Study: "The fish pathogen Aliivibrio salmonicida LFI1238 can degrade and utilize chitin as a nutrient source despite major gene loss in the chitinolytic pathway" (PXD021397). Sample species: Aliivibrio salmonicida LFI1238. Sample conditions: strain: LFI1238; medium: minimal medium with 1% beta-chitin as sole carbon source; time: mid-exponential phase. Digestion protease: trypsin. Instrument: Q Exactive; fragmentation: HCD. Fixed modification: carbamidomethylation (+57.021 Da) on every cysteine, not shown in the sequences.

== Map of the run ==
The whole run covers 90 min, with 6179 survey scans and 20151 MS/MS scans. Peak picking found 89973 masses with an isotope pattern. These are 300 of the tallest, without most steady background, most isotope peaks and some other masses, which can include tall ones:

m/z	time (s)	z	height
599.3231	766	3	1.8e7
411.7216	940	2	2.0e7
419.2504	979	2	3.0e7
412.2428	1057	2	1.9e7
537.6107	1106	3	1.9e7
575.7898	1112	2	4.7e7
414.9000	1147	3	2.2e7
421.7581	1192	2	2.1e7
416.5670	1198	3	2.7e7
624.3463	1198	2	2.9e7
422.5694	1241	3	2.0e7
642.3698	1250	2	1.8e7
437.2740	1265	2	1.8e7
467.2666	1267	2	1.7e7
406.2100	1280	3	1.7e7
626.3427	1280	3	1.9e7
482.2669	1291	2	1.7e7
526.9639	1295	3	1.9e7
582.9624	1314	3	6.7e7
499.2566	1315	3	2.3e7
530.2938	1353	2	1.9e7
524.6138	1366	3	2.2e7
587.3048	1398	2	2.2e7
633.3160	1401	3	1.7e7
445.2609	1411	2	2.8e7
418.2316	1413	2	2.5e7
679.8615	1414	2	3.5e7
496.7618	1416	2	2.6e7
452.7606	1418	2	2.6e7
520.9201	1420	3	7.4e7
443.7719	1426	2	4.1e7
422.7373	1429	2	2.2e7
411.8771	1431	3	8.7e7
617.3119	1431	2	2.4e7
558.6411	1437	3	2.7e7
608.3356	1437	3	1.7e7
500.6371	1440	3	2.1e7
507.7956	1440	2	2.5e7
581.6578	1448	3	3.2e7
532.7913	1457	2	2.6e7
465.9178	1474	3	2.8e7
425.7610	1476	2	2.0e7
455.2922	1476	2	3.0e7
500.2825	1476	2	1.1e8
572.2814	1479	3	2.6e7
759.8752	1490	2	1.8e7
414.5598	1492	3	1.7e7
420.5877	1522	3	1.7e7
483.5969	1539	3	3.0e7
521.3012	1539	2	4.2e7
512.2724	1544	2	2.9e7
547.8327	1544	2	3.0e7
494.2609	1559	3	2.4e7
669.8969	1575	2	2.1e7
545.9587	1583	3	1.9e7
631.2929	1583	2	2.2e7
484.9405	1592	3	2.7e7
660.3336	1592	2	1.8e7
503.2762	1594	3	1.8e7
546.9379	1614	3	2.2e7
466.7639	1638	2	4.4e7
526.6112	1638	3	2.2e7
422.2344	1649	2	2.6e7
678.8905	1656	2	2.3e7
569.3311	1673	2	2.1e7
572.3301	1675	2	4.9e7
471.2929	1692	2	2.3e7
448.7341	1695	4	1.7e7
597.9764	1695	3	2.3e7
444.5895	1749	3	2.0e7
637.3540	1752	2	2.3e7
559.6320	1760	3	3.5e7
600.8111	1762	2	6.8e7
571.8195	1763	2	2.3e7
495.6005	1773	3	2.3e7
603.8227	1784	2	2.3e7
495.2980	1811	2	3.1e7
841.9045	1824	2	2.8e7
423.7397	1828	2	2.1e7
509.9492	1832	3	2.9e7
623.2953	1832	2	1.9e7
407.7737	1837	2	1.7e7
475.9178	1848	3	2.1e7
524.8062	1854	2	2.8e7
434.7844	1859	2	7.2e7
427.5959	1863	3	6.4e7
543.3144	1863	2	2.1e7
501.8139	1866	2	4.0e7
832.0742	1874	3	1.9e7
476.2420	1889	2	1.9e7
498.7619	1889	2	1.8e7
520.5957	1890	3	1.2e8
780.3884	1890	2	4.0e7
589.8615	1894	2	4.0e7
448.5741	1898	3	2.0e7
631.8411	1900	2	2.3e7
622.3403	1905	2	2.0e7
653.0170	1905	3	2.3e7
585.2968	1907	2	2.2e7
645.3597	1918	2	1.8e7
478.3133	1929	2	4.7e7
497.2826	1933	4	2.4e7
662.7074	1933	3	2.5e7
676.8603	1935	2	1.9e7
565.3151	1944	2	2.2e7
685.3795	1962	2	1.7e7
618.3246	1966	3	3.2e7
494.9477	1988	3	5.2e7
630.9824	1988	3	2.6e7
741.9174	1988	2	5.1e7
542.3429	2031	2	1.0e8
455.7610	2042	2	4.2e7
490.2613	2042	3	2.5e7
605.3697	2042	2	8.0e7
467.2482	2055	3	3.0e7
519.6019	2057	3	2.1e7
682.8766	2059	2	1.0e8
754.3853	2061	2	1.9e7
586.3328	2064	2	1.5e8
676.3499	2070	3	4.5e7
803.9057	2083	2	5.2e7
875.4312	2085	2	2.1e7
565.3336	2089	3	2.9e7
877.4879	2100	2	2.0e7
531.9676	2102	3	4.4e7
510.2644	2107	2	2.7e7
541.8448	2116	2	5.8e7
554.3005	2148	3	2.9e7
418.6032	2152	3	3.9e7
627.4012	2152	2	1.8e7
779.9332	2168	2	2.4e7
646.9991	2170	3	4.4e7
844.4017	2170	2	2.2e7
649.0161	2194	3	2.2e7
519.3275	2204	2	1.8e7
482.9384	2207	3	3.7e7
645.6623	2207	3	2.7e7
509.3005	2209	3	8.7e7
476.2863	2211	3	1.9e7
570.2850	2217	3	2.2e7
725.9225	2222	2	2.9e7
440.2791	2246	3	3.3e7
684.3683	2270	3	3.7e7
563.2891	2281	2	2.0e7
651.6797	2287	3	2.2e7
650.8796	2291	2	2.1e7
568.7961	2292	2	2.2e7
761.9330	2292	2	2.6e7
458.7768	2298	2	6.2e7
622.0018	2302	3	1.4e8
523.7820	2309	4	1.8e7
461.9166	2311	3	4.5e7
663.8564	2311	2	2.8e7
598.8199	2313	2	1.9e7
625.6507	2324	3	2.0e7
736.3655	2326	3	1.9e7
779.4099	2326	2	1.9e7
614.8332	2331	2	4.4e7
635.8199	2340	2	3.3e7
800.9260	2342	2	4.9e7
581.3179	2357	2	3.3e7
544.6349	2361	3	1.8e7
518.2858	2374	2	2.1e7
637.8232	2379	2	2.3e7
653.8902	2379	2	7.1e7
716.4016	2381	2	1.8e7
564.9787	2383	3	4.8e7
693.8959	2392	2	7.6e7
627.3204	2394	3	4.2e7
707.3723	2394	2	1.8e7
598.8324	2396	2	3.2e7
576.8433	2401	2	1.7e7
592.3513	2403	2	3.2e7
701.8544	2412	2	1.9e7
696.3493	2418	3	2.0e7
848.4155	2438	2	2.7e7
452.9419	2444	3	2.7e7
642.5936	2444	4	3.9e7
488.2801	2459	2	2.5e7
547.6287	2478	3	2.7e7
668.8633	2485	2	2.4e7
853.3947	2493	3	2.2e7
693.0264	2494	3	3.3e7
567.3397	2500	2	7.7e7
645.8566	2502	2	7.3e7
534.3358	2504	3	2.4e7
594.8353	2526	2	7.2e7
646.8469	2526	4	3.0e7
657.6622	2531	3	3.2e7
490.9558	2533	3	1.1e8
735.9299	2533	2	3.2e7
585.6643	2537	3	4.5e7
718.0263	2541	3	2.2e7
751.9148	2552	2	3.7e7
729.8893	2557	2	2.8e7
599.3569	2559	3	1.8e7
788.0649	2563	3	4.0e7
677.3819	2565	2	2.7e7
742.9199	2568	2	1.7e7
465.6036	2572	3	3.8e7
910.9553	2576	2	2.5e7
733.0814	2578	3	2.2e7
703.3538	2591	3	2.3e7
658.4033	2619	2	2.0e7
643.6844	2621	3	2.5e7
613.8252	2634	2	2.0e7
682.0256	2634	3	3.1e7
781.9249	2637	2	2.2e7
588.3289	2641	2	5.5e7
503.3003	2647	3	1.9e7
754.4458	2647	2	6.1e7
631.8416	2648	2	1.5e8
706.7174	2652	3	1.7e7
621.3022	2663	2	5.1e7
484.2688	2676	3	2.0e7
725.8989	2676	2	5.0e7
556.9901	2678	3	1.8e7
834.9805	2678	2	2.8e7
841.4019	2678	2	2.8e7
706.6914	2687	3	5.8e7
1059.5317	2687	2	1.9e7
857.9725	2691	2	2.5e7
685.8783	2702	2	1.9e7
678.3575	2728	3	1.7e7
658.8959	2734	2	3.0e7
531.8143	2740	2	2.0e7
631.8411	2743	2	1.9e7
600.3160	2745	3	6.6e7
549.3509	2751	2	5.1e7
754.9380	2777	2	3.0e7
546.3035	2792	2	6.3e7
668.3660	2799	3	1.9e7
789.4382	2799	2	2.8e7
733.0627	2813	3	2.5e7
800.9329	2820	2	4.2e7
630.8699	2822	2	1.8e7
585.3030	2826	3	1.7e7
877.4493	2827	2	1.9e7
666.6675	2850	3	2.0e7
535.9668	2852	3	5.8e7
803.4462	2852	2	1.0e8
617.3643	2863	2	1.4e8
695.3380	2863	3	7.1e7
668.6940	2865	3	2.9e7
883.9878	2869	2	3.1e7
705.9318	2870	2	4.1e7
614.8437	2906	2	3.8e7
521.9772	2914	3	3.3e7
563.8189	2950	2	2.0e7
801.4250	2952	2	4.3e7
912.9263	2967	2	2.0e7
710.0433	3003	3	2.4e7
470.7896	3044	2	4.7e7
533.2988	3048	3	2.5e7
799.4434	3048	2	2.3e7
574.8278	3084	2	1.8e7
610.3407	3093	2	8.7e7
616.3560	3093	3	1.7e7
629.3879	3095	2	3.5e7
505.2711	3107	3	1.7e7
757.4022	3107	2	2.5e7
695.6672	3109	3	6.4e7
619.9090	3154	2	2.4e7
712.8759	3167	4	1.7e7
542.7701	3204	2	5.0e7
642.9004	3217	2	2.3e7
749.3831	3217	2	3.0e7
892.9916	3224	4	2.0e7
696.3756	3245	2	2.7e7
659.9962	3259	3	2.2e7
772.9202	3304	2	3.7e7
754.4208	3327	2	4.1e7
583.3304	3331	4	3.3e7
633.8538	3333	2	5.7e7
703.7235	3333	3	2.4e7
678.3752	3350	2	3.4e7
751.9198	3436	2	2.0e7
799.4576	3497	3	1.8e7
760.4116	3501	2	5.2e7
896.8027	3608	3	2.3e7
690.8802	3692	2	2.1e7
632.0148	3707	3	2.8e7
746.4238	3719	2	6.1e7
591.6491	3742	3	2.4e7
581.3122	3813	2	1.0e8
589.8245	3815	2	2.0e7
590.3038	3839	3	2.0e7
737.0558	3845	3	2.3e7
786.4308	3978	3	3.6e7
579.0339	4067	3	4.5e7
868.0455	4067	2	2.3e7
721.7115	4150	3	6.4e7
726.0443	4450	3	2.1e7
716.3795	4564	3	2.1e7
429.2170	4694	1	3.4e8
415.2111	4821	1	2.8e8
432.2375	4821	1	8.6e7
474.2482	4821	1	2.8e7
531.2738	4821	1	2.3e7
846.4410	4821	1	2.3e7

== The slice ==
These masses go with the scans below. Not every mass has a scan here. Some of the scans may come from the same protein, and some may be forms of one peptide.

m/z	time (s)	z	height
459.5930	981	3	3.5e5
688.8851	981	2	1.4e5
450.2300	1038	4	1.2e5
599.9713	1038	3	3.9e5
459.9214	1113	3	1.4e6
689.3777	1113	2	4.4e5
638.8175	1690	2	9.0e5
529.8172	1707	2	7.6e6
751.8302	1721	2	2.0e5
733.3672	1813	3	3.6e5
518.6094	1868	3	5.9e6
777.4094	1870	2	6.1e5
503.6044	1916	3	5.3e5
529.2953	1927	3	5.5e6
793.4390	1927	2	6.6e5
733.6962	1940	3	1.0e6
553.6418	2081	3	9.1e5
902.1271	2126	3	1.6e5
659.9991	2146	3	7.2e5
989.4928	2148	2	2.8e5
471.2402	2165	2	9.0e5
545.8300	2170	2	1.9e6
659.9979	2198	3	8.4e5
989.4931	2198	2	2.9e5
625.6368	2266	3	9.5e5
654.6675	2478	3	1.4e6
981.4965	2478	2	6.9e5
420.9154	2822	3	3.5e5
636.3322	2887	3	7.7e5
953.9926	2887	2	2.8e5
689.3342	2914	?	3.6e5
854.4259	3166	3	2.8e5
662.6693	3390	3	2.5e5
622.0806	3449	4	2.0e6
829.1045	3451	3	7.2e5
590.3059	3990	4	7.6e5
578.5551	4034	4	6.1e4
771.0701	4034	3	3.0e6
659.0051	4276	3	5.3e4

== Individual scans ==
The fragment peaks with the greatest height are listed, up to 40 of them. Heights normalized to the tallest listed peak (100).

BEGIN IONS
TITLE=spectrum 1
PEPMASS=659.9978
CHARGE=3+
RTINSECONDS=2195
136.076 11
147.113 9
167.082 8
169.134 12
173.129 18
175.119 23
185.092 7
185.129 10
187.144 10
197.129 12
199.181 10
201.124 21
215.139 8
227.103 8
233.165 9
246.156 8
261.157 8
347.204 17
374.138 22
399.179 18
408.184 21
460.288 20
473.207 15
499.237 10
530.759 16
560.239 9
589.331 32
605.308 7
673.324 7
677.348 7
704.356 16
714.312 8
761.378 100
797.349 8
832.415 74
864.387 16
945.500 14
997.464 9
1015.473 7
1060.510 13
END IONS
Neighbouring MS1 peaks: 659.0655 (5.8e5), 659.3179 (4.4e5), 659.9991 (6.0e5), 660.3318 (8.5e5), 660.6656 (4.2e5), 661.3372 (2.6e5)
Ion assignments:
y1 175.119
y2 246.156
y3 347.204
y4 460.288
y5 589.331
y6 704.356
y7 761.378
y8 832.415
y9 945.500
b2 201.124
b6 673.324
b10-H2O 1015.473
a2 173.129
internal-SP-H2O 167.082
internal-SP 185.092
internal-LA 185.129
internal-TL-CO 187.144
internal-TL-H2O 197.129
internal-TL 215.139
internal-PE 227.103
internal-PEM[Oxidation] 374.138
internal-PEM[Oxidation]V 473.207
internal-PEM[Oxidation]VS 560.239
Hits:
#1 LSPEM[Oxidation]VSATTLAGDEITAR, probability 99%

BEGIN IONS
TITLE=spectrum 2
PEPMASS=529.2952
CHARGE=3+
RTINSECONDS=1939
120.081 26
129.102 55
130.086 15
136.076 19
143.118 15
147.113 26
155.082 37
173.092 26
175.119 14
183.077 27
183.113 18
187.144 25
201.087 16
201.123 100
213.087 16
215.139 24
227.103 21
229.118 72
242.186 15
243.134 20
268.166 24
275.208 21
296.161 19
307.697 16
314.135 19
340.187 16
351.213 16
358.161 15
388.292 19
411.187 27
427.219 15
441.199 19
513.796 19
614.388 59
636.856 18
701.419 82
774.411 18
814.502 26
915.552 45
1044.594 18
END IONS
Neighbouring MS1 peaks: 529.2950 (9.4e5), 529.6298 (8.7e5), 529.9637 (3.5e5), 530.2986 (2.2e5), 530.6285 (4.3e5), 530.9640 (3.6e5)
Ion assignments:
y1 147.113
y2 275.208
y3 388.292
y5 614.388
y5^2 307.697
y6 701.419
y6^2 351.213
y7 814.502
y8 915.552
y9 1044.594
y11^2 636.856
b2 201.087
y1-H2O 129.102
y1-NH3 130.086
y9-H2O^2 513.796
b2-H2O 183.077
b3-H2O 296.161
b4-H2O 411.187
a2 173.092
internal-IS-H2O 183.113
internal-TI-CO 187.144
internal-IS 201.123
internal-TI 215.139
internal-PE 227.103
internal-ID 229.118
internal-LK 242.186
internal-LE 243.134
internal-SPE 314.135
internal-PEL 340.187
internal-DLE 358.161
internal-ISPE 427.219
Hits:
#1 EAIDLETISPELKK, probability 99%

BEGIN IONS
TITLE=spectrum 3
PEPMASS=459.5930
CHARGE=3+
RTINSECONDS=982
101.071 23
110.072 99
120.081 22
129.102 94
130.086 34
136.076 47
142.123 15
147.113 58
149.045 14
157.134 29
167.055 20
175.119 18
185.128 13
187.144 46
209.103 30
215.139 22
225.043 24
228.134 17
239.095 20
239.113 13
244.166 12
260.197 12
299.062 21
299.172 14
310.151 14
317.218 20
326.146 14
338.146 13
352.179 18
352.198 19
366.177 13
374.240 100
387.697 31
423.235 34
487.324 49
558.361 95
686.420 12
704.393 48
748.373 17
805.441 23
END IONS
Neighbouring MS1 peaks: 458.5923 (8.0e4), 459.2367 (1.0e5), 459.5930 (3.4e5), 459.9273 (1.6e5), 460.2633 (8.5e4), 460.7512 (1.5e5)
Ion assignments:
y1 147.113
y2 260.197
y3 317.218
y4 374.240
y5 487.324
y5^2 244.166
y6 558.361
y8 686.420
b2 215.139
b3 352.198
b4 423.235
b8 748.373
y1-H2O 129.102
y1-NH3 130.086
b8-NH3^2 366.177
a2 187.144
internal-AI-CO 157.134
internal-AI 185.128
internal-HA 209.103
internal-IGG 228.134
internal-TH 239.113
internal-AIGG 299.172
internal-THA 310.151
internal-PGNG 326.146
imm H 110.072
Hits:
#1 LTHAPGNGAAIGGLK, probability 99%

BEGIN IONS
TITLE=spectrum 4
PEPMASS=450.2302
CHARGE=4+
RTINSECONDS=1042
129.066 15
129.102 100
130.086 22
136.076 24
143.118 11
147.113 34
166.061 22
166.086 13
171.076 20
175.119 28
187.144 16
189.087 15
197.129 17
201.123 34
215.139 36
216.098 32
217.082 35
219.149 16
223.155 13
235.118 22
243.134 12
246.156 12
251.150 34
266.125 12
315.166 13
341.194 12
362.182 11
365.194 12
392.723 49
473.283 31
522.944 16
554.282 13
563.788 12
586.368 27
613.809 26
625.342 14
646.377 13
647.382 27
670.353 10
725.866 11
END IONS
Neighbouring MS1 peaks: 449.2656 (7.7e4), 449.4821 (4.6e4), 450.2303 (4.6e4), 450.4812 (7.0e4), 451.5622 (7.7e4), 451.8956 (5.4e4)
Ion assignments:
y1 175.119
y2 246.156
y5 625.342
y10^2 613.809
y11^2 670.353
b2 217.082
y12-H2O^2 725.866
b5-H2O 554.282
a2 189.087
Hits:
#1 TDIEITENEKELHAR, probability 90%

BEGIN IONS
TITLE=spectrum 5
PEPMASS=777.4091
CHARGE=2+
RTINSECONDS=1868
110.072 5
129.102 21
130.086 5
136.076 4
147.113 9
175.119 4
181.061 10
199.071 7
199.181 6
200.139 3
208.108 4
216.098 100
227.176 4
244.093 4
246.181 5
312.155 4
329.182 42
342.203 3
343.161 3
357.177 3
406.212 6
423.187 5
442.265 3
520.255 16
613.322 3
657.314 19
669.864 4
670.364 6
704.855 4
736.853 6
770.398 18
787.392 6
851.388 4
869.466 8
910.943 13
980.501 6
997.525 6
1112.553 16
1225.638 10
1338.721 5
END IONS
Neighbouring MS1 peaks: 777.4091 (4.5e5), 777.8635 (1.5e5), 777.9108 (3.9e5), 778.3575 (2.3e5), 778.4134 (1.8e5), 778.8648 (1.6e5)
Ion assignments:
y1 147.113
y2 246.181
y3 406.212
y4 520.255
y5 657.314
y6 770.398
y7 869.466
y8 997.525
y9 1112.553
y10 1225.638
y10^2 613.322
y11 1338.721
y11^2 669.864
b2 216.098
b3 329.182
b4 442.265
y1-H2O 129.102
y1-NH3 130.086
y8-NH3 980.501
b2-NH3 199.071
b3-NH3 312.155
internal-LL-CO 199.181
internal-LL 227.176
internal-DQ 244.093
internal-LLD 342.203
internal-DQV 343.161
internal-LDQ 357.177
imm H 110.072
y11^2 13C 670.364
Hits:
#1 SQLLDQVLHNCVK, probability 99%

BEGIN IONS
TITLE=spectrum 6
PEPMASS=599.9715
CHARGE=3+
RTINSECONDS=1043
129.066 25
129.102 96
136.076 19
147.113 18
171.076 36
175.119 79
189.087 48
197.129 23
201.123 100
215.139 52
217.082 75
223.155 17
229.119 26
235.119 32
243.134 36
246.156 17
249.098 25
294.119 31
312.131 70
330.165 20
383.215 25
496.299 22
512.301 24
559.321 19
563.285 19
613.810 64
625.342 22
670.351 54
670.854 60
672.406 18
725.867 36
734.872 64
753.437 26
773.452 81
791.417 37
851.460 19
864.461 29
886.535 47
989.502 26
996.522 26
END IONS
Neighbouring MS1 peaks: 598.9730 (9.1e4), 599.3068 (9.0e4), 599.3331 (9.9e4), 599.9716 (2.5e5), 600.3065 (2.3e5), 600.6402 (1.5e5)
Same neutral mass as scan 4, at another charge and at about the same time. Shared peaks include scan 4's b2, y1, y2, y5, y10^2 and y11^2.
Ion assignments:
y1 175.119
y2 246.156
y3 383.215
y4 496.299
y5 625.342
y6 753.437
y8 996.522
y9^2 563.285
y10^2 613.810
y11^2 670.351
y12^2 734.872
y13^2 791.417
b2 217.082
b3 330.165
y7-H2O 864.461
y12-H2O^2 725.867
a2 189.087
internal-IT-H2O 197.129
internal-DI-CO 201.123
internal-IT 215.139
internal-DI 229.119
internal-IE 243.134
y11^2 13C 670.854
Hits:
#1 TDIEITENEKELHAR, probability 99%
Likely co-fragmented peptide: SSHITIVVADR [z=2] - b3 312.131, y5 559.321, y6 672.406, y7 773.452, y8 886.535

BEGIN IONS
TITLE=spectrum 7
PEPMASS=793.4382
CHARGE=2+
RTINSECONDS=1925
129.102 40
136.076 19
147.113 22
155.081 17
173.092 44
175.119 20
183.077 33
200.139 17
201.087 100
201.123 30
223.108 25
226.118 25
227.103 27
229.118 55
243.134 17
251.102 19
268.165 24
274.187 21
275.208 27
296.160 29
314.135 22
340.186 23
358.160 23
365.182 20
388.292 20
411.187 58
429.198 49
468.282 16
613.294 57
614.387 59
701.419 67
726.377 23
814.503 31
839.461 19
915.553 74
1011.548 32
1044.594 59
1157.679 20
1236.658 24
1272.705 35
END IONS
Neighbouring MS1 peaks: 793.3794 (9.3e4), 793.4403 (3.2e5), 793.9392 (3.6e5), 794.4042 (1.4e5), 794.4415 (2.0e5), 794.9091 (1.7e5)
Same neutral mass as scan 2, at another charge and at about the same time. The peaks in common include scan 2's y1, y2, y3, y5, y6, y7, y8 and y9.
Ion assignments:
y1 147.113
y2 275.208
y3 388.292
y5 614.387
y6 701.419
y7 814.503
y8 915.553
y9 1044.594
y10 1157.679
y11 1272.705
b2 201.087
b4 429.198
y1-H2O 129.102
b2-H2O 183.077
b3-H2O 296.160
b4-H2O 411.187
a2 173.092
internal-IS 201.123
internal-PE 227.103
internal-ID 229.118
internal-LE 243.134
internal-SPE 314.135
internal-PEL 340.186
internal-DLE 358.160
internal-PELK 468.282
Hits:
#1 EAIDLETISPELKK, probability 99%

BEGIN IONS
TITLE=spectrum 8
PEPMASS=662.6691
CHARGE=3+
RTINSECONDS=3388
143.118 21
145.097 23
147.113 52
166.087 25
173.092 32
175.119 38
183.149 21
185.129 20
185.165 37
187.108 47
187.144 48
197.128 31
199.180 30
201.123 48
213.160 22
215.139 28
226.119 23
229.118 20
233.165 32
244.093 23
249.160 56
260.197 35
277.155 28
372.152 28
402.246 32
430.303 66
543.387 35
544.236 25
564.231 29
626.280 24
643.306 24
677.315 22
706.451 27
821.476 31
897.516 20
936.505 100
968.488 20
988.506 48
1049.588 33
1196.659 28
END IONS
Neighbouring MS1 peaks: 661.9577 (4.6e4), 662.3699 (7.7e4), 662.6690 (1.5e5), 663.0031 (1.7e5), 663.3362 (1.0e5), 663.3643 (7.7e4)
Ion assignments:
y1 147.113
y2 260.197
y3^2 187.144
y4 430.303
y5 543.387
y6 706.451
y7 821.476
y8 936.505
y9 1049.588
y10 1196.659
b2 173.092
b5 544.236
b6 643.306
b6-NH3 626.280
a2 145.097
internal-LD-CO 201.123
internal-LD 229.118
internal-NE 244.093
internal-YI-CO 249.160
internal-YI 277.155
internal-NEQ 372.152
Hits:
#1 ATNEQVM[Oxidation]FLDDYIGLIK, probability 99%

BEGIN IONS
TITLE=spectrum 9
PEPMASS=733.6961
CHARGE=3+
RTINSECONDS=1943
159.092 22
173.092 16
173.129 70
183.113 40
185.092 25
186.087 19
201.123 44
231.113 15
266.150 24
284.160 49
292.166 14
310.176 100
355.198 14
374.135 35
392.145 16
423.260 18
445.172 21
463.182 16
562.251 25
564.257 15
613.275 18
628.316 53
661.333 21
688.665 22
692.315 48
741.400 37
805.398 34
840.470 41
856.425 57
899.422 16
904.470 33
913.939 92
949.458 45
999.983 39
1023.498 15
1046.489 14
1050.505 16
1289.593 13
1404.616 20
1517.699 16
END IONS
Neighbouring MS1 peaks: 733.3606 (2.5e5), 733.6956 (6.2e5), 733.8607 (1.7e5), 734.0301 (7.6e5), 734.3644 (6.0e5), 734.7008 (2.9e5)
Ion assignments:
y2 310.176
y3 423.260
y9 1023.498
y15^2 856.425
y16^2 913.939
y18^2 999.983
y19^2 1050.505
b2 201.123
y2-H2O 292.166
b2-H2O 183.113
b3-H2O 284.160
b4-H2O 355.198
b12-H2O^2 628.316
a2 173.129
internal-TA 173.092
internal-PS 185.092
imm W 159.092
Hits:
#1 VTTAN[Deamidated]GWFAARPSGTEEIYK, probability 90%

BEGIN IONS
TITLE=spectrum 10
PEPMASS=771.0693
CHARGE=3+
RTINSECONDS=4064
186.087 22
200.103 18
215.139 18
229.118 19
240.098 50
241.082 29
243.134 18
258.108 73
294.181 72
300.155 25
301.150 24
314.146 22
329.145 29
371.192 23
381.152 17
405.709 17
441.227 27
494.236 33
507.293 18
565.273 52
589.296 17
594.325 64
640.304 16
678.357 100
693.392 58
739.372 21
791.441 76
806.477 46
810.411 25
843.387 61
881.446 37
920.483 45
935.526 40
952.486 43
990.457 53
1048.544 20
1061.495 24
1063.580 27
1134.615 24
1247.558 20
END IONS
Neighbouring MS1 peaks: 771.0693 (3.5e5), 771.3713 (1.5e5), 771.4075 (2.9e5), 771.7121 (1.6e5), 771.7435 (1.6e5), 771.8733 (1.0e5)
Ion assignments:
y2 294.181
y4 507.293
y5 594.325
y6 693.392
y7 806.477
y8 935.526
y9 1063.580
y10 1134.615
b4 381.152
b5 494.236
b6 565.273
b7 678.357
b8 791.441
b9 920.483
b10 1048.544
b11^2 589.296
internal-AQ 200.103
internal-IE-CO 215.139
internal-EQ-H2O 240.098
internal-IE 243.134
internal-EQ 258.108
internal-VSN 301.150
internal-QEA 329.145
internal-IEQ 371.192
Hits:
#1 GADHLALIEQEAQEIVSNVFK, probability 99%

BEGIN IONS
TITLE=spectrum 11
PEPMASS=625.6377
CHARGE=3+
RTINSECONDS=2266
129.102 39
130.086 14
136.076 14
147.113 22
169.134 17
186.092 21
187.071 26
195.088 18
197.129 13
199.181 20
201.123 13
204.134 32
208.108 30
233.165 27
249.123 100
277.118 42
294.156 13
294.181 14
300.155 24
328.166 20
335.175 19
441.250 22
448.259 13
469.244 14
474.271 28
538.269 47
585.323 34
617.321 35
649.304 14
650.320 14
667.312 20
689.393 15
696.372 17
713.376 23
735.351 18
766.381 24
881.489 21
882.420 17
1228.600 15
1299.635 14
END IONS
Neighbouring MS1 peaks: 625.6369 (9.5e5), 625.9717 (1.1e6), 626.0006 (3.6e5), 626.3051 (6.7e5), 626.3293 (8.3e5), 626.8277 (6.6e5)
Ion assignments:
y1 147.113
y2 204.134
y3 335.175
y4 448.259
y6 713.376
y11 1228.600
y12 1299.635
y12^2 650.320
b2 277.118
y1-H2O 129.102
y1-NH3 130.086
a2 249.123
internal-GEI 300.155
Hits:
#1 FEGEIADDATLHQLMGK, probability 99%

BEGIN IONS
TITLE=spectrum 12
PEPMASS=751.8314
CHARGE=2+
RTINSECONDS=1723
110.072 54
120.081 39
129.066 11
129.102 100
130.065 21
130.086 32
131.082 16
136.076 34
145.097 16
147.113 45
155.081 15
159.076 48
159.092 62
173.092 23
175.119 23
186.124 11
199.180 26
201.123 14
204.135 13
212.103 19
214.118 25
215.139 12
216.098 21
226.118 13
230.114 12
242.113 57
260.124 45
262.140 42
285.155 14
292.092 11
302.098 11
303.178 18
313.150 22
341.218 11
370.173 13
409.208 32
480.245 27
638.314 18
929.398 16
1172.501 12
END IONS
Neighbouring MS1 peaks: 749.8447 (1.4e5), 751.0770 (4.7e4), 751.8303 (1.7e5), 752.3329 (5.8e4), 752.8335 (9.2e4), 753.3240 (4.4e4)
Ion assignments: no assignments
Hits: none found

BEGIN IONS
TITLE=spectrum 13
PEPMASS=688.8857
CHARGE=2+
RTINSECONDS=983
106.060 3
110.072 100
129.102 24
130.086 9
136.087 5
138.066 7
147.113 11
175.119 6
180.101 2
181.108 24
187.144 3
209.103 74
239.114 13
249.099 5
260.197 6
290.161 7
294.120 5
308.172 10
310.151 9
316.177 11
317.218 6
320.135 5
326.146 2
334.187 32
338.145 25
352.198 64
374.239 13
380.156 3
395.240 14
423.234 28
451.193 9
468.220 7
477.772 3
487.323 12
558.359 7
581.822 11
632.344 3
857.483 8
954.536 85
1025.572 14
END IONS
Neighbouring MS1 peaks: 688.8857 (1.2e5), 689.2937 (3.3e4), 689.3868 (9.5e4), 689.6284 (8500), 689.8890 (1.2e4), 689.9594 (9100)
The same neutral mass as scan 3, in a different charge state and at about the same time. Recurring here: that scan's b3, b4, y1, y2, y3, y4, y5 and y6.
Ion assignments:
y1 147.113
y2 260.197
y3 317.218
y4 374.239
y5 487.323
y6 558.359
y10 857.483
y11 954.536
y11^2 477.772
y12 1025.572
y13^2 581.822
y14^2 632.344
b3 352.198
b4 423.234
y1-H2O 129.102
y1-NH3 130.086
b3-H2O 334.187
a2 187.144
a4 395.240
internal-HA-CO 181.108
internal-HA 209.103
internal-TH 239.114
internal-THA 310.151
internal-PGNG 326.146
internal-PGNGAA 468.220
imm H 110.072
Hits:
#1 LTHAPGNGAAIGGLK, probability 99%

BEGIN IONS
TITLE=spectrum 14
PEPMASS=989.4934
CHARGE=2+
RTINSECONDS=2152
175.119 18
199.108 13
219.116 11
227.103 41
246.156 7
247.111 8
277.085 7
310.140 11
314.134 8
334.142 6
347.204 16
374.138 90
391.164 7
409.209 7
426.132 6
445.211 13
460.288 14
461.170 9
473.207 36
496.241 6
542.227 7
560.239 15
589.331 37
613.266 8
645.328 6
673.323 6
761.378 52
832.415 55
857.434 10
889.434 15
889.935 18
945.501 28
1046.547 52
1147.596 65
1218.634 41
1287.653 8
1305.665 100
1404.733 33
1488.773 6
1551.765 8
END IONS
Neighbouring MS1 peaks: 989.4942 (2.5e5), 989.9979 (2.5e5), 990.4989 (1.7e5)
Same neutral mass as scan 1, in a different charge state. Recurring here: that scan's y1, y2, y3, y4, y5, y7, y8 and y9.
Ion assignments:
y1 175.119
y2 246.156
y3 347.204
y4 460.288
y5 589.331
y7 761.378
y8 832.415
y9 945.501
y10 1046.547
y11 1147.596
y12 1218.634
y13 1305.665
y14 1404.733
y15 1551.765
y17^2 889.434
b6 673.323
y13-H2O 1287.653
y17-CH4SO^2 857.434
b4-H2O 409.209
a6 645.328
internal-PE-CO 199.108
internal-M[Oxidation]V-CO 219.116
internal-PE 227.103
internal-M[Oxidation]V 247.111
internal-EM[Oxidation] 277.085
internal-SPE 314.134
internal-M[Oxidation]VS 334.142
internal-PEM[Oxidation] 374.138
internal-SPEM[Oxidation] 461.170
internal-PEM[Oxidation]V 473.207
internal-PEM[Oxidation]VS 560.239
y17^2 13C 889.935
Hits:
#1 LSPEM[Oxidation]VSATTLAGDEITAR, probability 99%

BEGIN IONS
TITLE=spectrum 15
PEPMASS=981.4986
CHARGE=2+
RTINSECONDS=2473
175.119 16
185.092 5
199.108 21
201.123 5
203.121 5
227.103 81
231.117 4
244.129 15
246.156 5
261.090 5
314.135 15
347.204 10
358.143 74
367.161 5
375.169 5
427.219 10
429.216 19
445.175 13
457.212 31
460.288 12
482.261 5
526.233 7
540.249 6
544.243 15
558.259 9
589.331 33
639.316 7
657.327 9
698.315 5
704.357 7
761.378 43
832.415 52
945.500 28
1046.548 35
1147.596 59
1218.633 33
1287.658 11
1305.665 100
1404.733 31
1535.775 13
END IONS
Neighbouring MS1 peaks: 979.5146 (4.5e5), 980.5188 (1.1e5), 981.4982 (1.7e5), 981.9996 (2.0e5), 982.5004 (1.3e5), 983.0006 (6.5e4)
Against scan 1, this peptide measures about 15.99 Da lighter. Shared peaks include scan 1's y2, y3, y4, y5, y6, y7, y8 and y9. Shifted by that mass: that scan's b6 to 657.327.
Ion assignments:
y1 175.119
y2 246.156
y3 347.204
y4 460.288
y5 589.331
y6 704.357
y7 761.378
y8 832.415
y9 945.500
y10 1046.548
y11 1147.596
y12 1218.633
y13 1305.665
y14 1404.733
y15 1535.775
b2 201.123
b4 427.219
b5 558.259
b6 657.327
y13-H2O 1287.658
b5-H2O 540.249
b6-H2O 639.316
internal-SP 185.092
internal-PE-CO 199.108
internal-MV-CO 203.121
internal-PE 227.103
internal-MV 231.117
internal-EM 261.090
internal-SPE 314.135
internal-PEM 358.143
internal-SPEM 445.175
internal-PEMV 457.212
internal-PEMVS 544.243
Hits:
#1 LSPEMVSATTLAGDEITAR, probability 99%

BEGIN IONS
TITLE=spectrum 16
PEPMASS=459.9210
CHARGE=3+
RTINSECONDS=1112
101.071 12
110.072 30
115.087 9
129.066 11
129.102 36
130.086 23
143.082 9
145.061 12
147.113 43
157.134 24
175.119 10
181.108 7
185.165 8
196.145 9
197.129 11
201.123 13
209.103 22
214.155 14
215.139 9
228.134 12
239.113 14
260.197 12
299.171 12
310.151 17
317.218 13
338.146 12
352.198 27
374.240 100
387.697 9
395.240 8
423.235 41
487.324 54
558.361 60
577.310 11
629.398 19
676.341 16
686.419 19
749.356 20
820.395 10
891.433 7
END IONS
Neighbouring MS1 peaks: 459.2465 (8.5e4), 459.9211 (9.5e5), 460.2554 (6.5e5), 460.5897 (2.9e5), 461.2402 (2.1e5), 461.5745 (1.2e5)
Relative to scan 3, the neutral mass is about 0.98 Da heavier. Shared peaks include that scan's b4, y1, y2, y3, y4, y5, y6 and y8. Moved by the same mass: that scan's b8 to 749.356.
Ion assignments:
y1 147.113
y2 260.197
y3 317.218
y4 374.240
y5 487.324
y6 558.361
y7 629.398
y8 686.419
b2 215.139
b3 352.198
b4 423.235
b6 577.310
b8 749.356
b9 820.395
b10 891.433
y1-H2O 129.102
y1-NH3 130.086
b2-H2O 197.129
a4 395.240
internal-GA-CO 101.071
internal-AA-CO 115.087
internal-GA 129.066
internal-AA 143.082
internal-HA-CO 181.108
internal-HA 209.103
internal-IGG 228.134
internal-TH 239.113
internal-AIGG 299.171
internal-THA 310.151
imm H 110.072
Hits:
#1 LTHAPGN[Deamidated]GAAIGGLK, probability 98%

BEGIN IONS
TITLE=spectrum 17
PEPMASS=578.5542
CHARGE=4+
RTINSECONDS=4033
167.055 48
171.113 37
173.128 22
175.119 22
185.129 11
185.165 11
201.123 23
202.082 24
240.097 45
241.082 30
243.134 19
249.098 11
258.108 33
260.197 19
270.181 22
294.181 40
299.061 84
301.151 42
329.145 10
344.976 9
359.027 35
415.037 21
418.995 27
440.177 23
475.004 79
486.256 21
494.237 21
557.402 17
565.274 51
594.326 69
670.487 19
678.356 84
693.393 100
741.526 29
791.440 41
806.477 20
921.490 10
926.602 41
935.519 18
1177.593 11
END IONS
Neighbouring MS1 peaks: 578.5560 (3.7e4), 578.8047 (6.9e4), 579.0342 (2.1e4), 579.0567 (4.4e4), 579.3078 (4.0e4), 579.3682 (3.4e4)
The same neutral mass as scan 10, at another charge. Recurring here: that scan's b6, b7, b8, y2, y5, y6, y7 and y8.
Ion assignments:
y2 294.181
y5 594.326
y6 693.393
y7 806.477
y8 935.519
b5 494.237
b6 565.274
b7 678.356
b8 791.440
b11 1177.593
internal-VSN 301.151
internal-QEA 329.145
Hits:
#1 GADHLALIEQEAQEIVSNVFK, probability 99%

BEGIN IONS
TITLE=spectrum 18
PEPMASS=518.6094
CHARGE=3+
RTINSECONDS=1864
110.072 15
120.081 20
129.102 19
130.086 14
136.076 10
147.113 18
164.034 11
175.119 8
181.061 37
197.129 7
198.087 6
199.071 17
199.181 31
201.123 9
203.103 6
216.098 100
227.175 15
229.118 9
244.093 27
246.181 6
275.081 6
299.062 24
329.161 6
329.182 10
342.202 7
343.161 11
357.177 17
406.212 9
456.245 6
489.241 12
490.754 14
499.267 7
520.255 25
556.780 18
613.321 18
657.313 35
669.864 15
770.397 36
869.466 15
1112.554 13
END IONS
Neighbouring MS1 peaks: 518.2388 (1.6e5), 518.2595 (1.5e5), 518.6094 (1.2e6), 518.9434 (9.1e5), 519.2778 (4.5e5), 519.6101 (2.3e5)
The same neutral mass as scan 5, at another charge and at about the same time. Shared peaks include that scan's y3, y4, y5, y6, y7, y9, y10^2 and y11^2.
Ion assignments:
y1 147.113
y2 246.181
y3 406.212
y4 520.255
y5 657.313
y5^2 329.161
y6 770.397
y7 869.466
y8^2 499.267
y9 1112.554
y9^2 556.780
y10^2 613.321
y11^2 669.864
b2 216.098
b3 329.182
y1-H2O 129.102
y1-NH3 130.086
y8-NH3^2 490.754
b2-H2O 198.087
b2-NH3 199.071
internal-LL-CO 199.181
internal-LD-CO 201.123
internal-LL 227.175
internal-LD 229.118
internal-DQ 244.093
internal-NC 275.081
internal-LLD 342.202
internal-DQV 343.161
internal-LDQ 357.177
internal-LDQV 456.245
imm H 110.072
Hits:
#1 SQLLDQVLHNCVK, probability 99%

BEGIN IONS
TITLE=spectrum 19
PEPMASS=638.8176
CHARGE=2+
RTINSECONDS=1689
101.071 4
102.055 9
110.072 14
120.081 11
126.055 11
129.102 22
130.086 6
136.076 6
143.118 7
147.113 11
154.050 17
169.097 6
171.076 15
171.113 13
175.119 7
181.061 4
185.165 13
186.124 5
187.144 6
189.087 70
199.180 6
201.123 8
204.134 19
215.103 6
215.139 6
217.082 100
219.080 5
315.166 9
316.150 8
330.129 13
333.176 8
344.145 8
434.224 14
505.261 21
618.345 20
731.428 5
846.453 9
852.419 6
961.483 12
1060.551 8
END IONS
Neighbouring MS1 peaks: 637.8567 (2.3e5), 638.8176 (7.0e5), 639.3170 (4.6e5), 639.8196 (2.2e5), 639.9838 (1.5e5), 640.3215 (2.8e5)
Ion assignments:
y1 147.113
y2 204.134
y3 333.176
y4 434.224
y5 505.261
y6 618.345
y7 731.428
y8 846.453
y9 961.483
y10 1060.551
b2 217.082
b3 316.150
y1-H2O 129.102
y1-NH3 130.086
y2-H2O 186.124
y3-H2O 315.166
a2 189.087
internal-VD 215.103
internal-VDD 330.129
internal-EVD 344.145
imm E 102.055
Hits:
#1 SEVDDIIATEGK, probability 99%

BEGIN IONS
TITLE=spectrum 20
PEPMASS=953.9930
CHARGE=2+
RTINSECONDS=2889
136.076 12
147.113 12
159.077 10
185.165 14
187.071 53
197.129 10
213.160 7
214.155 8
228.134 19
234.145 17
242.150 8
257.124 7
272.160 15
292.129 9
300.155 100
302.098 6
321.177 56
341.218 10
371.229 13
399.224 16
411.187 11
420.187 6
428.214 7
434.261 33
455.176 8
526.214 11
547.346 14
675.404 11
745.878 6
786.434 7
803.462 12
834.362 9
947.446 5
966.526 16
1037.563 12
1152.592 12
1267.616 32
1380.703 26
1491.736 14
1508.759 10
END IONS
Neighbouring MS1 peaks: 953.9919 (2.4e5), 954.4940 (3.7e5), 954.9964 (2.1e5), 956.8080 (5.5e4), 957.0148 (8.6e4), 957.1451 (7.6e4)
Ion assignments:
y1 147.113
y2 234.145
y3 321.177
y4 434.261
y5 547.346
y6 675.404
y7 803.462
y8 966.526
y9 1037.563
y10 1152.592
y11 1267.616
y12 1380.703
y13 1508.759
b2 187.071
b3 300.155
b4 399.224
y7-NH3 786.434
y13-NH3 1491.736
y13-H2O^2 745.878
a2 159.077
a3 272.160
a4 371.229
internal-LV-CO 185.165
internal-LV 213.160
internal-QL-CO 214.155
internal-VQ 228.134
internal-QL 242.150
internal-QQ 257.124
internal-YQ 292.129
internal-DDA 302.098
internal-LVQ 341.218
internal-YQQ 420.187
imm Y 136.076
Hits:
#1 GELVQLDDAYQQIISSK, probability 99%

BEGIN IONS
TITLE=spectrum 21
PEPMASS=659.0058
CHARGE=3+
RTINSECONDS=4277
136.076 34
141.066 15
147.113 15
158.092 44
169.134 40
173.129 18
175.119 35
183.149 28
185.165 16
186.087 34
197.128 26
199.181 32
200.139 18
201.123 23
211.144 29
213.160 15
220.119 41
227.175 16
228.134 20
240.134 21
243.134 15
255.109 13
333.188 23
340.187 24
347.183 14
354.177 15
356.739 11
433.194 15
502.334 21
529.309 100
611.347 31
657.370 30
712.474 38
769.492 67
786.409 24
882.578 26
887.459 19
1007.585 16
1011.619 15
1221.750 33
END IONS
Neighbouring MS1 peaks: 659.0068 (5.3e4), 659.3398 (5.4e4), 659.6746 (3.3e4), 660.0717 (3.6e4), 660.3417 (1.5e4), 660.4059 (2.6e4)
Ion assignments: no assignments
Hits: no confident match

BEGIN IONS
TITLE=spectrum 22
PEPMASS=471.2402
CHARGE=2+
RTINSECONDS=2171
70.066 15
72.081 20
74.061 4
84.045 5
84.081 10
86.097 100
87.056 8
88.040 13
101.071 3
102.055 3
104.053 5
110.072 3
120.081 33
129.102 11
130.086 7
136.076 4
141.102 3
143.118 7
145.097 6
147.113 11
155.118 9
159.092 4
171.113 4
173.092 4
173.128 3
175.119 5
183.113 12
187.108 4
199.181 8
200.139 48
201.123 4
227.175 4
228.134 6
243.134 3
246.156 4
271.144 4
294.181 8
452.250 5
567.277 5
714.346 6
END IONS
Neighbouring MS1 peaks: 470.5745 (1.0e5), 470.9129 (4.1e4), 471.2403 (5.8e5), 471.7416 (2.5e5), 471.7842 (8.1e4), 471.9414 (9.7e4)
Ion assignments:
y1 147.113
y2 294.181
y4 452.250
y5 567.277
y6 714.346
b2 228.134
y1-H2O 129.102
y1-NH3 130.086
a1 87.056
a2 200.139
imm K-NH3 84.081
imm L/I 86.097
imm D 88.040
imm F 120.081
Hits:
#1 NLFDSAFK, probability 99%

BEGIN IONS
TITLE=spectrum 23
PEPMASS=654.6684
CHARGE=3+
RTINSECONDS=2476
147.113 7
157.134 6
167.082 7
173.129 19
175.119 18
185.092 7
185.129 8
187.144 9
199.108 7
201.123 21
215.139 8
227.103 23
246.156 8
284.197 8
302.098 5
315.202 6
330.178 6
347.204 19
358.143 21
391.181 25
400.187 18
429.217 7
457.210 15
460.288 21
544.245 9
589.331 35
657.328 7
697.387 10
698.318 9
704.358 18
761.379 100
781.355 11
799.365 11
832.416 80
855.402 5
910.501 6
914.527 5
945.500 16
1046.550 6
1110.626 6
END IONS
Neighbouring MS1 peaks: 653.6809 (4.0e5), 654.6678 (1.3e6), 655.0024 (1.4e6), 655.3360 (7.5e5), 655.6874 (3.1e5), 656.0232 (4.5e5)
Same neutral mass as scan 15, at another charge and at about the same time. Recurring here: that scan's y3, y4, y5, y6, y7, y8, y9 and y10.
Ion assignments:
y1 175.119
y2 246.156
y3 347.204
y4 460.288
y5 589.331
y6 704.358
y7 761.379
y8 832.416
y9 945.500
y10 1046.550
b2 201.123
b6 657.328
y3-NH3 330.178
a2 173.129
internal-LA-CO 157.134
internal-SP-H2O 167.082
internal-SP 185.092
internal-LA 185.129
internal-TL-CO 187.144
internal-PE-CO 199.108
internal-TL 215.139
internal-PE 227.103
internal-GDE 302.098
internal-PEM 358.143
internal-PEMV 457.210
internal-PEMVS 544.245
Hits:
#1 LSPEMVSATTLAGDEITAR, probability 99%

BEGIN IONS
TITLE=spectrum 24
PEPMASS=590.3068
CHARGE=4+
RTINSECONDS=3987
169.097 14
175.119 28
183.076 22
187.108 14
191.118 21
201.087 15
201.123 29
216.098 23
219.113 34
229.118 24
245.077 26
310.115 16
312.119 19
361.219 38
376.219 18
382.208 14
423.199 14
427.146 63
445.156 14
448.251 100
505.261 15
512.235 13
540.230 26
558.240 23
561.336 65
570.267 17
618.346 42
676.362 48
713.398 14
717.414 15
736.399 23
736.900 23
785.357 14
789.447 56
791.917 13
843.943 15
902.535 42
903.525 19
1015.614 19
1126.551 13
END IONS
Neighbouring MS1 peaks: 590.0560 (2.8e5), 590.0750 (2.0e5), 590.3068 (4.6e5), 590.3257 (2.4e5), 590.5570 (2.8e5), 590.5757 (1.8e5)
Ion assignments:
y1 175.119
y3 361.219
y4 448.251
y5 561.336
y6 676.362
y7 789.447
y8 902.535
y9 1015.614
y13^2 736.399
y15^2 843.943
b2 201.087
b4 445.156
b5 558.240
y14-NH3^2 791.917
b2-H2O 183.076
b3-H2O 312.119
b4-H2O 427.146
b5-H2O 540.230
internal-SV-H2O 169.097
internal-SV 187.108
internal-LS 201.123
internal-SQ 216.098
internal-DL 229.118
internal-ED 245.077
internal-GDH 310.115
internal-GDHL 423.199
y13^2 13C 736.900
Hits:
#1 EAEDLLSQFGDHLILDLSSVR via the M+1 peak, probability 99%

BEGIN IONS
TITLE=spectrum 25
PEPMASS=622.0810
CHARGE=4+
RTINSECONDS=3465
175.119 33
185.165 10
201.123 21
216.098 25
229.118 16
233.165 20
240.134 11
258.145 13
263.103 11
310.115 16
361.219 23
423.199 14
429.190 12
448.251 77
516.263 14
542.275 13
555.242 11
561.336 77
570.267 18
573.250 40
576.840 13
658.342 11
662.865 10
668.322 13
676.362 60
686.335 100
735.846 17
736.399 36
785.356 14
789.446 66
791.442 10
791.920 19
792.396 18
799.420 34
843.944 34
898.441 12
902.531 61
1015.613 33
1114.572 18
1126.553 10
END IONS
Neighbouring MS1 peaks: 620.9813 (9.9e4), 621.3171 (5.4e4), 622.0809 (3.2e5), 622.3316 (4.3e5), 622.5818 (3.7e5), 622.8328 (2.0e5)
Ion assignments:
y1 175.119
y3 361.219
y4 448.251
y5 561.336
y6 676.362
y7 789.446
y8 902.531
y9 1015.613
y10^2 576.840
y12^2 662.865
y13^2 736.399
y15^2 843.944
y20^2 1114.572
b2 258.145
b5 573.250
b6 686.335
b7 799.420
b13^2 735.846
b14^2 792.396
y14-NH3^2 791.920
b2-H2O 240.134
b5-H2O 555.242
b6-H2O 668.322
a6 658.342
internal-LS 201.123
internal-SQ 216.098
internal-DL 229.118
internal-GDH 310.115
internal-GDHL 423.199
Hits:
#1 KEAEDLLSQFGDHLILDLSSVR, probability 99%

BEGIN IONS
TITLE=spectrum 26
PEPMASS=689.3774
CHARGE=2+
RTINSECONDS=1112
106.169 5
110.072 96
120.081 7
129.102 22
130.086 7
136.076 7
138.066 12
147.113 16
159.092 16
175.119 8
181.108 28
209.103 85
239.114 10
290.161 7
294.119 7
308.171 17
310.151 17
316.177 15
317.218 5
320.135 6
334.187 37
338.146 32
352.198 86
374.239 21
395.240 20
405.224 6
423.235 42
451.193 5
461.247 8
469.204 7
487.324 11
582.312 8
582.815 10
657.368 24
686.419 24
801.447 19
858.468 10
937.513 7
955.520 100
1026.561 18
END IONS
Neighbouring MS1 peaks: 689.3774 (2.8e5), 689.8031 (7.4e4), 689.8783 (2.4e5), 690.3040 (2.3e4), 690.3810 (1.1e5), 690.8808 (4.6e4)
Same neutral mass as scan 16, in a different charge state and at about the same time. Recurring here: scan 16's b3, b4, y1, y3, y4, y5 and y8.
Ion assignments:
y1 147.113
y3 317.218
y4 374.239
y5 487.324
y8 686.419
y9 801.447
y10 858.468
y11 955.520
y12 1026.561
y13^2 582.312
b3 352.198
b4 423.235
y1-H2O 129.102
y1-NH3 130.086
b3-H2O 334.187
b4-H2O 405.224
a4 395.240
internal-HA-CO 181.108
internal-HA 209.103
internal-TH 239.114
internal-THA 310.151
internal-PGN[Deamidated]GAA 469.204
imm H 110.072
y13^2 13C 582.815
Hits:
#1 LTHAPGN[Deamidated]GAAIGGLK, probability 98%

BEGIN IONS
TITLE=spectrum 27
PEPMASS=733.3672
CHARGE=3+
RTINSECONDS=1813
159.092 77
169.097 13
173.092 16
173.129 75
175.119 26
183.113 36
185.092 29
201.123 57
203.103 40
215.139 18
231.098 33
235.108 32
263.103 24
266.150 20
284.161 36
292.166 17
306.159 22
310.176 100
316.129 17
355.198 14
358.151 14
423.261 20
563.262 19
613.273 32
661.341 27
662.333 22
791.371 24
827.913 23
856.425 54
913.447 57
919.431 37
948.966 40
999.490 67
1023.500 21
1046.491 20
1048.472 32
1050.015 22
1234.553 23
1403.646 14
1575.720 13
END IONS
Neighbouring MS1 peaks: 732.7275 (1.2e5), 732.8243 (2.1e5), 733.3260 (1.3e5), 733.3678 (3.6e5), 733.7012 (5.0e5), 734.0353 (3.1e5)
Compared with scan 9, this peptide measures about 0.99 Da lighter. Shared peaks include that scan's b2, y2, y3, y9 and y15^2. Shifted by that mass, divided by the ion's charge: that scan's y16^2 to 913.447, y18^2 to 999.490, y19^2 to 1050.015.
Ion assignments:
y2 310.176
y3 423.261
y9 1023.500
y12^2 661.341
y14^2 827.913
y15^2 856.425
y16^2 913.447
y17^2 948.966
y18^2 999.490
y19^2 1050.015
b2 201.123
y2-H2O 292.166
b2-H2O 183.113
b3-H2O 284.161
b4-H2O 355.198
a2 173.129
internal-TA 173.092
internal-PS 185.092
internal-TT 203.103
internal-NGW 358.151
imm W 159.092
Hits:
#1 VTTANGWFAARPSGTEEIYK, probability 99%
Likely co-fragmented peptide: TEWEQEVQEMR [z=2] - y1 175.119, b2 231.098, y2 306.159, y4 563.262, y5 662.333, y6 791.371, y7 919.431, y8 1048.472, y9 1234.553

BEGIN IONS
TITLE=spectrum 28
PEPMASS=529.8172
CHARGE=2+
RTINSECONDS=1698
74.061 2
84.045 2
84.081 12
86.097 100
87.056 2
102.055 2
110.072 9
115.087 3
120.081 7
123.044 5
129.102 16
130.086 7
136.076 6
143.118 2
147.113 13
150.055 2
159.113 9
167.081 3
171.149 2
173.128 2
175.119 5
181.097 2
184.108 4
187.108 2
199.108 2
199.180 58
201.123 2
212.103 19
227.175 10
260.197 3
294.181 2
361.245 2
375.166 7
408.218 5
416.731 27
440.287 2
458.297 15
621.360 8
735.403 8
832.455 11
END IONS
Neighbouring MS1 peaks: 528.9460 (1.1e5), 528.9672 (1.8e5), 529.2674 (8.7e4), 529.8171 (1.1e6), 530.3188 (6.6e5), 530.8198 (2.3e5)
Ion assignments:
y1 147.113
y2 260.197
y3 361.245
y4 458.297
y5 621.360
y6 735.403
y7 832.455
y7^2 416.731
b2 227.175
y1-H2O 129.102
y1-NH3 130.086
y4-H2O 440.287
y7-NH3^2 408.218
a2 199.180
internal-PT-H2O 181.097
internal-PN-CO 184.108
internal-PT 199.108
internal-PN 212.103
internal-PNY 375.166
imm T 74.061
imm K-NH3 84.081
imm L/I 86.097
imm N 87.056
imm Y 136.076
Hits:
#1 LIPNYPTLK, probability 99%

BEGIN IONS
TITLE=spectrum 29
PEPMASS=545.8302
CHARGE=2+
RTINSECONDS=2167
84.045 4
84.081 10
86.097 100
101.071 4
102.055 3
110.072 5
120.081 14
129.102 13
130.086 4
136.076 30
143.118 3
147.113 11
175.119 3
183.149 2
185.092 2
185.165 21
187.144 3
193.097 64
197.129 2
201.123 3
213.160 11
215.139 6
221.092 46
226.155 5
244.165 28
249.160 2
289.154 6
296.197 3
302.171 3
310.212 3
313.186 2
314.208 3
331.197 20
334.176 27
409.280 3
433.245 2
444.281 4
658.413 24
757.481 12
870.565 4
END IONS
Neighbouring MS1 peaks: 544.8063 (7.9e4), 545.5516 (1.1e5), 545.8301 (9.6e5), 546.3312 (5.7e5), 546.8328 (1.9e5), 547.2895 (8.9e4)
Ion assignments:
y1 147.113
y2 244.165
y3 331.197
y4 444.281
y6 658.413
y7 757.481
y8 870.565
b2 221.092
b3 334.176
b4 433.245
y1-H2O 129.102
y1-NH3 130.086
y2-H2O 226.155
y3-H2O 313.186
a2 193.097
internal-SP 185.092
internal-LV-CO 185.165
internal-IT-CO 187.144
internal-IT-H2O 197.129
internal-IS 201.123
internal-LV 213.160
internal-IT 215.139
internal-VIT-H2O 296.197
internal-TIS 302.171
internal-VIT 314.208
imm K-NH3 84.081
imm L/I 86.097
imm Y 136.076
Hits:
#1 GYLVITISPK, probability 99%

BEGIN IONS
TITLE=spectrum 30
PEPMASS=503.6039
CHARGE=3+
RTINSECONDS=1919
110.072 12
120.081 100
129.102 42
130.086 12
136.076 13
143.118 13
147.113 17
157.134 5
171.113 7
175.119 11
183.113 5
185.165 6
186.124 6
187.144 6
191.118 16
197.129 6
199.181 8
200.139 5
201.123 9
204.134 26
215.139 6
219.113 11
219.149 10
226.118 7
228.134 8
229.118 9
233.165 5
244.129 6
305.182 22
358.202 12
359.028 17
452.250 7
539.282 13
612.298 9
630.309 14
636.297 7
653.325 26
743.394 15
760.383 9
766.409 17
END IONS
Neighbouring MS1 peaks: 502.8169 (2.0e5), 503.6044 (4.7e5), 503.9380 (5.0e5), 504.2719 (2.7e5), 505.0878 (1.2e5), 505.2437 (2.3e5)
Ion assignments: no assignments
Hits: none found

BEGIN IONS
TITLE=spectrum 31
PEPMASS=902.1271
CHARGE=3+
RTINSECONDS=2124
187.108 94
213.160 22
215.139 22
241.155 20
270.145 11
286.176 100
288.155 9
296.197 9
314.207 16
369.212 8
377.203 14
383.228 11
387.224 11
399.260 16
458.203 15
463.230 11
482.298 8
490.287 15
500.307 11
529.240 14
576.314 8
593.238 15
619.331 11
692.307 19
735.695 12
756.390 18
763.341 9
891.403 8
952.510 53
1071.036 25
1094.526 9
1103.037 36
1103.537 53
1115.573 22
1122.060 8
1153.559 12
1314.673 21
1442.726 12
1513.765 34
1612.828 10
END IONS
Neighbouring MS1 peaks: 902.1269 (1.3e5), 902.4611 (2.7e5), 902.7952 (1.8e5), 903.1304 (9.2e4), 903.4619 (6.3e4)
Ion assignments:
y3 377.203
y4 490.287
y5 619.331
y6 756.390
y8 952.510
y9 1115.573
y11 1314.673
y12 1442.726
y13 1513.765
y14 1612.828
y20^2 1103.037
y21^2 1153.559
b2 187.108
b3 286.176
b4 399.260
b5 500.307
y20-CH4SO^2 1071.036
y20-NH3^2 1094.526
b5-H2O 482.298
internal-VI 213.160
internal-IT 215.139
internal-VIT-H2O 296.197
internal-VIT 314.207
internal-ITPG 369.212
internal-PVHE 463.230
internal-PVHEI 576.314
internal-PGYGM[Oxidation]A 593.238
y20^2 13C 1103.537
Hits:
#1 SVVITPGYGM[Oxidation]AVAQAQYPVHEITEK, probability 99%

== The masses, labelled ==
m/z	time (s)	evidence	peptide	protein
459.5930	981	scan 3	LTHAPGNGAAIGGLK	pgm
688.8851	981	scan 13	LTHAPGNGAAIGGLK	pgm
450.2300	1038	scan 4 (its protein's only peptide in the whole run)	TDIEITENEKELHAR	DUF406 family protein (B6ERN6) (rests on one peptide)
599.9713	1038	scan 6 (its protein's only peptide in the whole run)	TDIEITENEKELHAR	DUF406 family protein (B6ERN6) (rests on one peptide)
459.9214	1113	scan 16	LTHAPGN[Deamidated]GAAIGGLK	pgm
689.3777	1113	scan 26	LTHAPGN[Deamidated]GAAIGGLK	pgm
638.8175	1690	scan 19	SEVDDIIATEGK	hslO
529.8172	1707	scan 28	LIPNYPTLK	Anti-sigma factor antagonist (B6EQV4)
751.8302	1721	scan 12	unknown	-
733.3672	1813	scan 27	VTTANGWFAARPSGTEEIYK	pgm
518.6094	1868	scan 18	SQLLDQVLHNCVK	DUF3069 domain-containing protein (B6ERK7)
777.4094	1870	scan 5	SQLLDQVLHNCVK	DUF3069 domain-containing protein (B6ERK7)
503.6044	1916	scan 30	unknown	-
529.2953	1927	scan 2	EAIDLETISPELKK	DUF3069 domain-containing protein (B6ERK7)
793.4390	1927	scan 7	EAIDLETISPELKK	DUF3069 domain-containing protein (B6ERK7)
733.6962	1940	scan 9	VTTAN[Deamidated]GWFAARPSGTEEIYK	pgm
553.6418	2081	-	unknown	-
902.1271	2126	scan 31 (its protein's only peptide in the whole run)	SVVITPGYGM[Oxidation]AVAQAQYPVHEITEK	pntB (rests on one peptide)
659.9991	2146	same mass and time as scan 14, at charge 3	LSPEM[Oxidation]VSATTLAGDEITAR	pgm
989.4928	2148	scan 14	LSPEM[Oxidation]VSATTLAGDEITAR	pgm
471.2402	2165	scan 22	NLFDSAFK	Topoisomerase II (B6EKI5)
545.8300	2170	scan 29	GYLVITISPK	hslO
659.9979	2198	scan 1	LSPEM[Oxidation]VSATTLAGDEITAR	pgm
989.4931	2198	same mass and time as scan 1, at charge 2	LSPEM[Oxidation]VSATTLAGDEITAR	pgm
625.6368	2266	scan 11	FEGEIADDATLHQLMGK	hslO
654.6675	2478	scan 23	LSPEMVSATTLAGDEITAR	pgm
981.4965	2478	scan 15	LSPEMVSATTLAGDEITAR	pgm
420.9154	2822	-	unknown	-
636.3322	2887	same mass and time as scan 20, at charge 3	GELVQLDDAYQQIISSK	hslO
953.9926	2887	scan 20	GELVQLDDAYQQIISSK	hslO
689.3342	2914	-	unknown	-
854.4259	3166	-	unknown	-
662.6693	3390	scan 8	ATNEQVM[Oxidation]FLDDYIGLIK	Topoisomerase II (B6EKI5)
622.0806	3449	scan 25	KEAEDLLSQFGDHLILDLSSVR	Anti-sigma factor antagonist (B6EQV4)
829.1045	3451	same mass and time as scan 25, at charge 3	KEAEDLLSQFGDHLILDLSSVR	Anti-sigma factor antagonist (B6EQV4)
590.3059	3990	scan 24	EAEDLLSQFGDHLILDLSSVR via the M+1 peak	Anti-sigma factor antagonist (B6EQV4)
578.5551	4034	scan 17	GADHLALIEQEAQEIVSNVFK	pgm
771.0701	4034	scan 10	GADHLALIEQEAQEIVSNVFK	pgm
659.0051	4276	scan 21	unknown	-

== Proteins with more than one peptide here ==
- Scans 1, 3, 9, 10, 13, 14, 15, 16, 17, 23, 26 and 27: 4 peptides of Phosphoglucomutase (pgm, B6EHM4). These scans cover residues 463-516 and 524-544 of its 548 residues.
- Scans 2, 5, 7 and 18: 2 peptides of DUF3069 domain-containing protein (VSAL_II0586, B6ERK7). These scans cover residues 10-23 and 108-120 of its 145 residues.
- Scans 8 and 22: 2 peptides of Topoisomerase II (VSAL_I1386, B6EKI5). These scans cover residues 87-111 of its 111 residues.
- Scans 11, 19, 20 and 29: 4 peptides of 33 kDa chaperonin (hslO, B6EGP6). These scans cover residues 18-34, 93-119 and 246-257 of its 291 residues.
- Scans 24, 25 and 28: 3 peptides of Anti-sigma factor antagonist (VSAL_II0328, B6EQV4). These scans cover residues 18-39 and 82-90 of its 97 residues.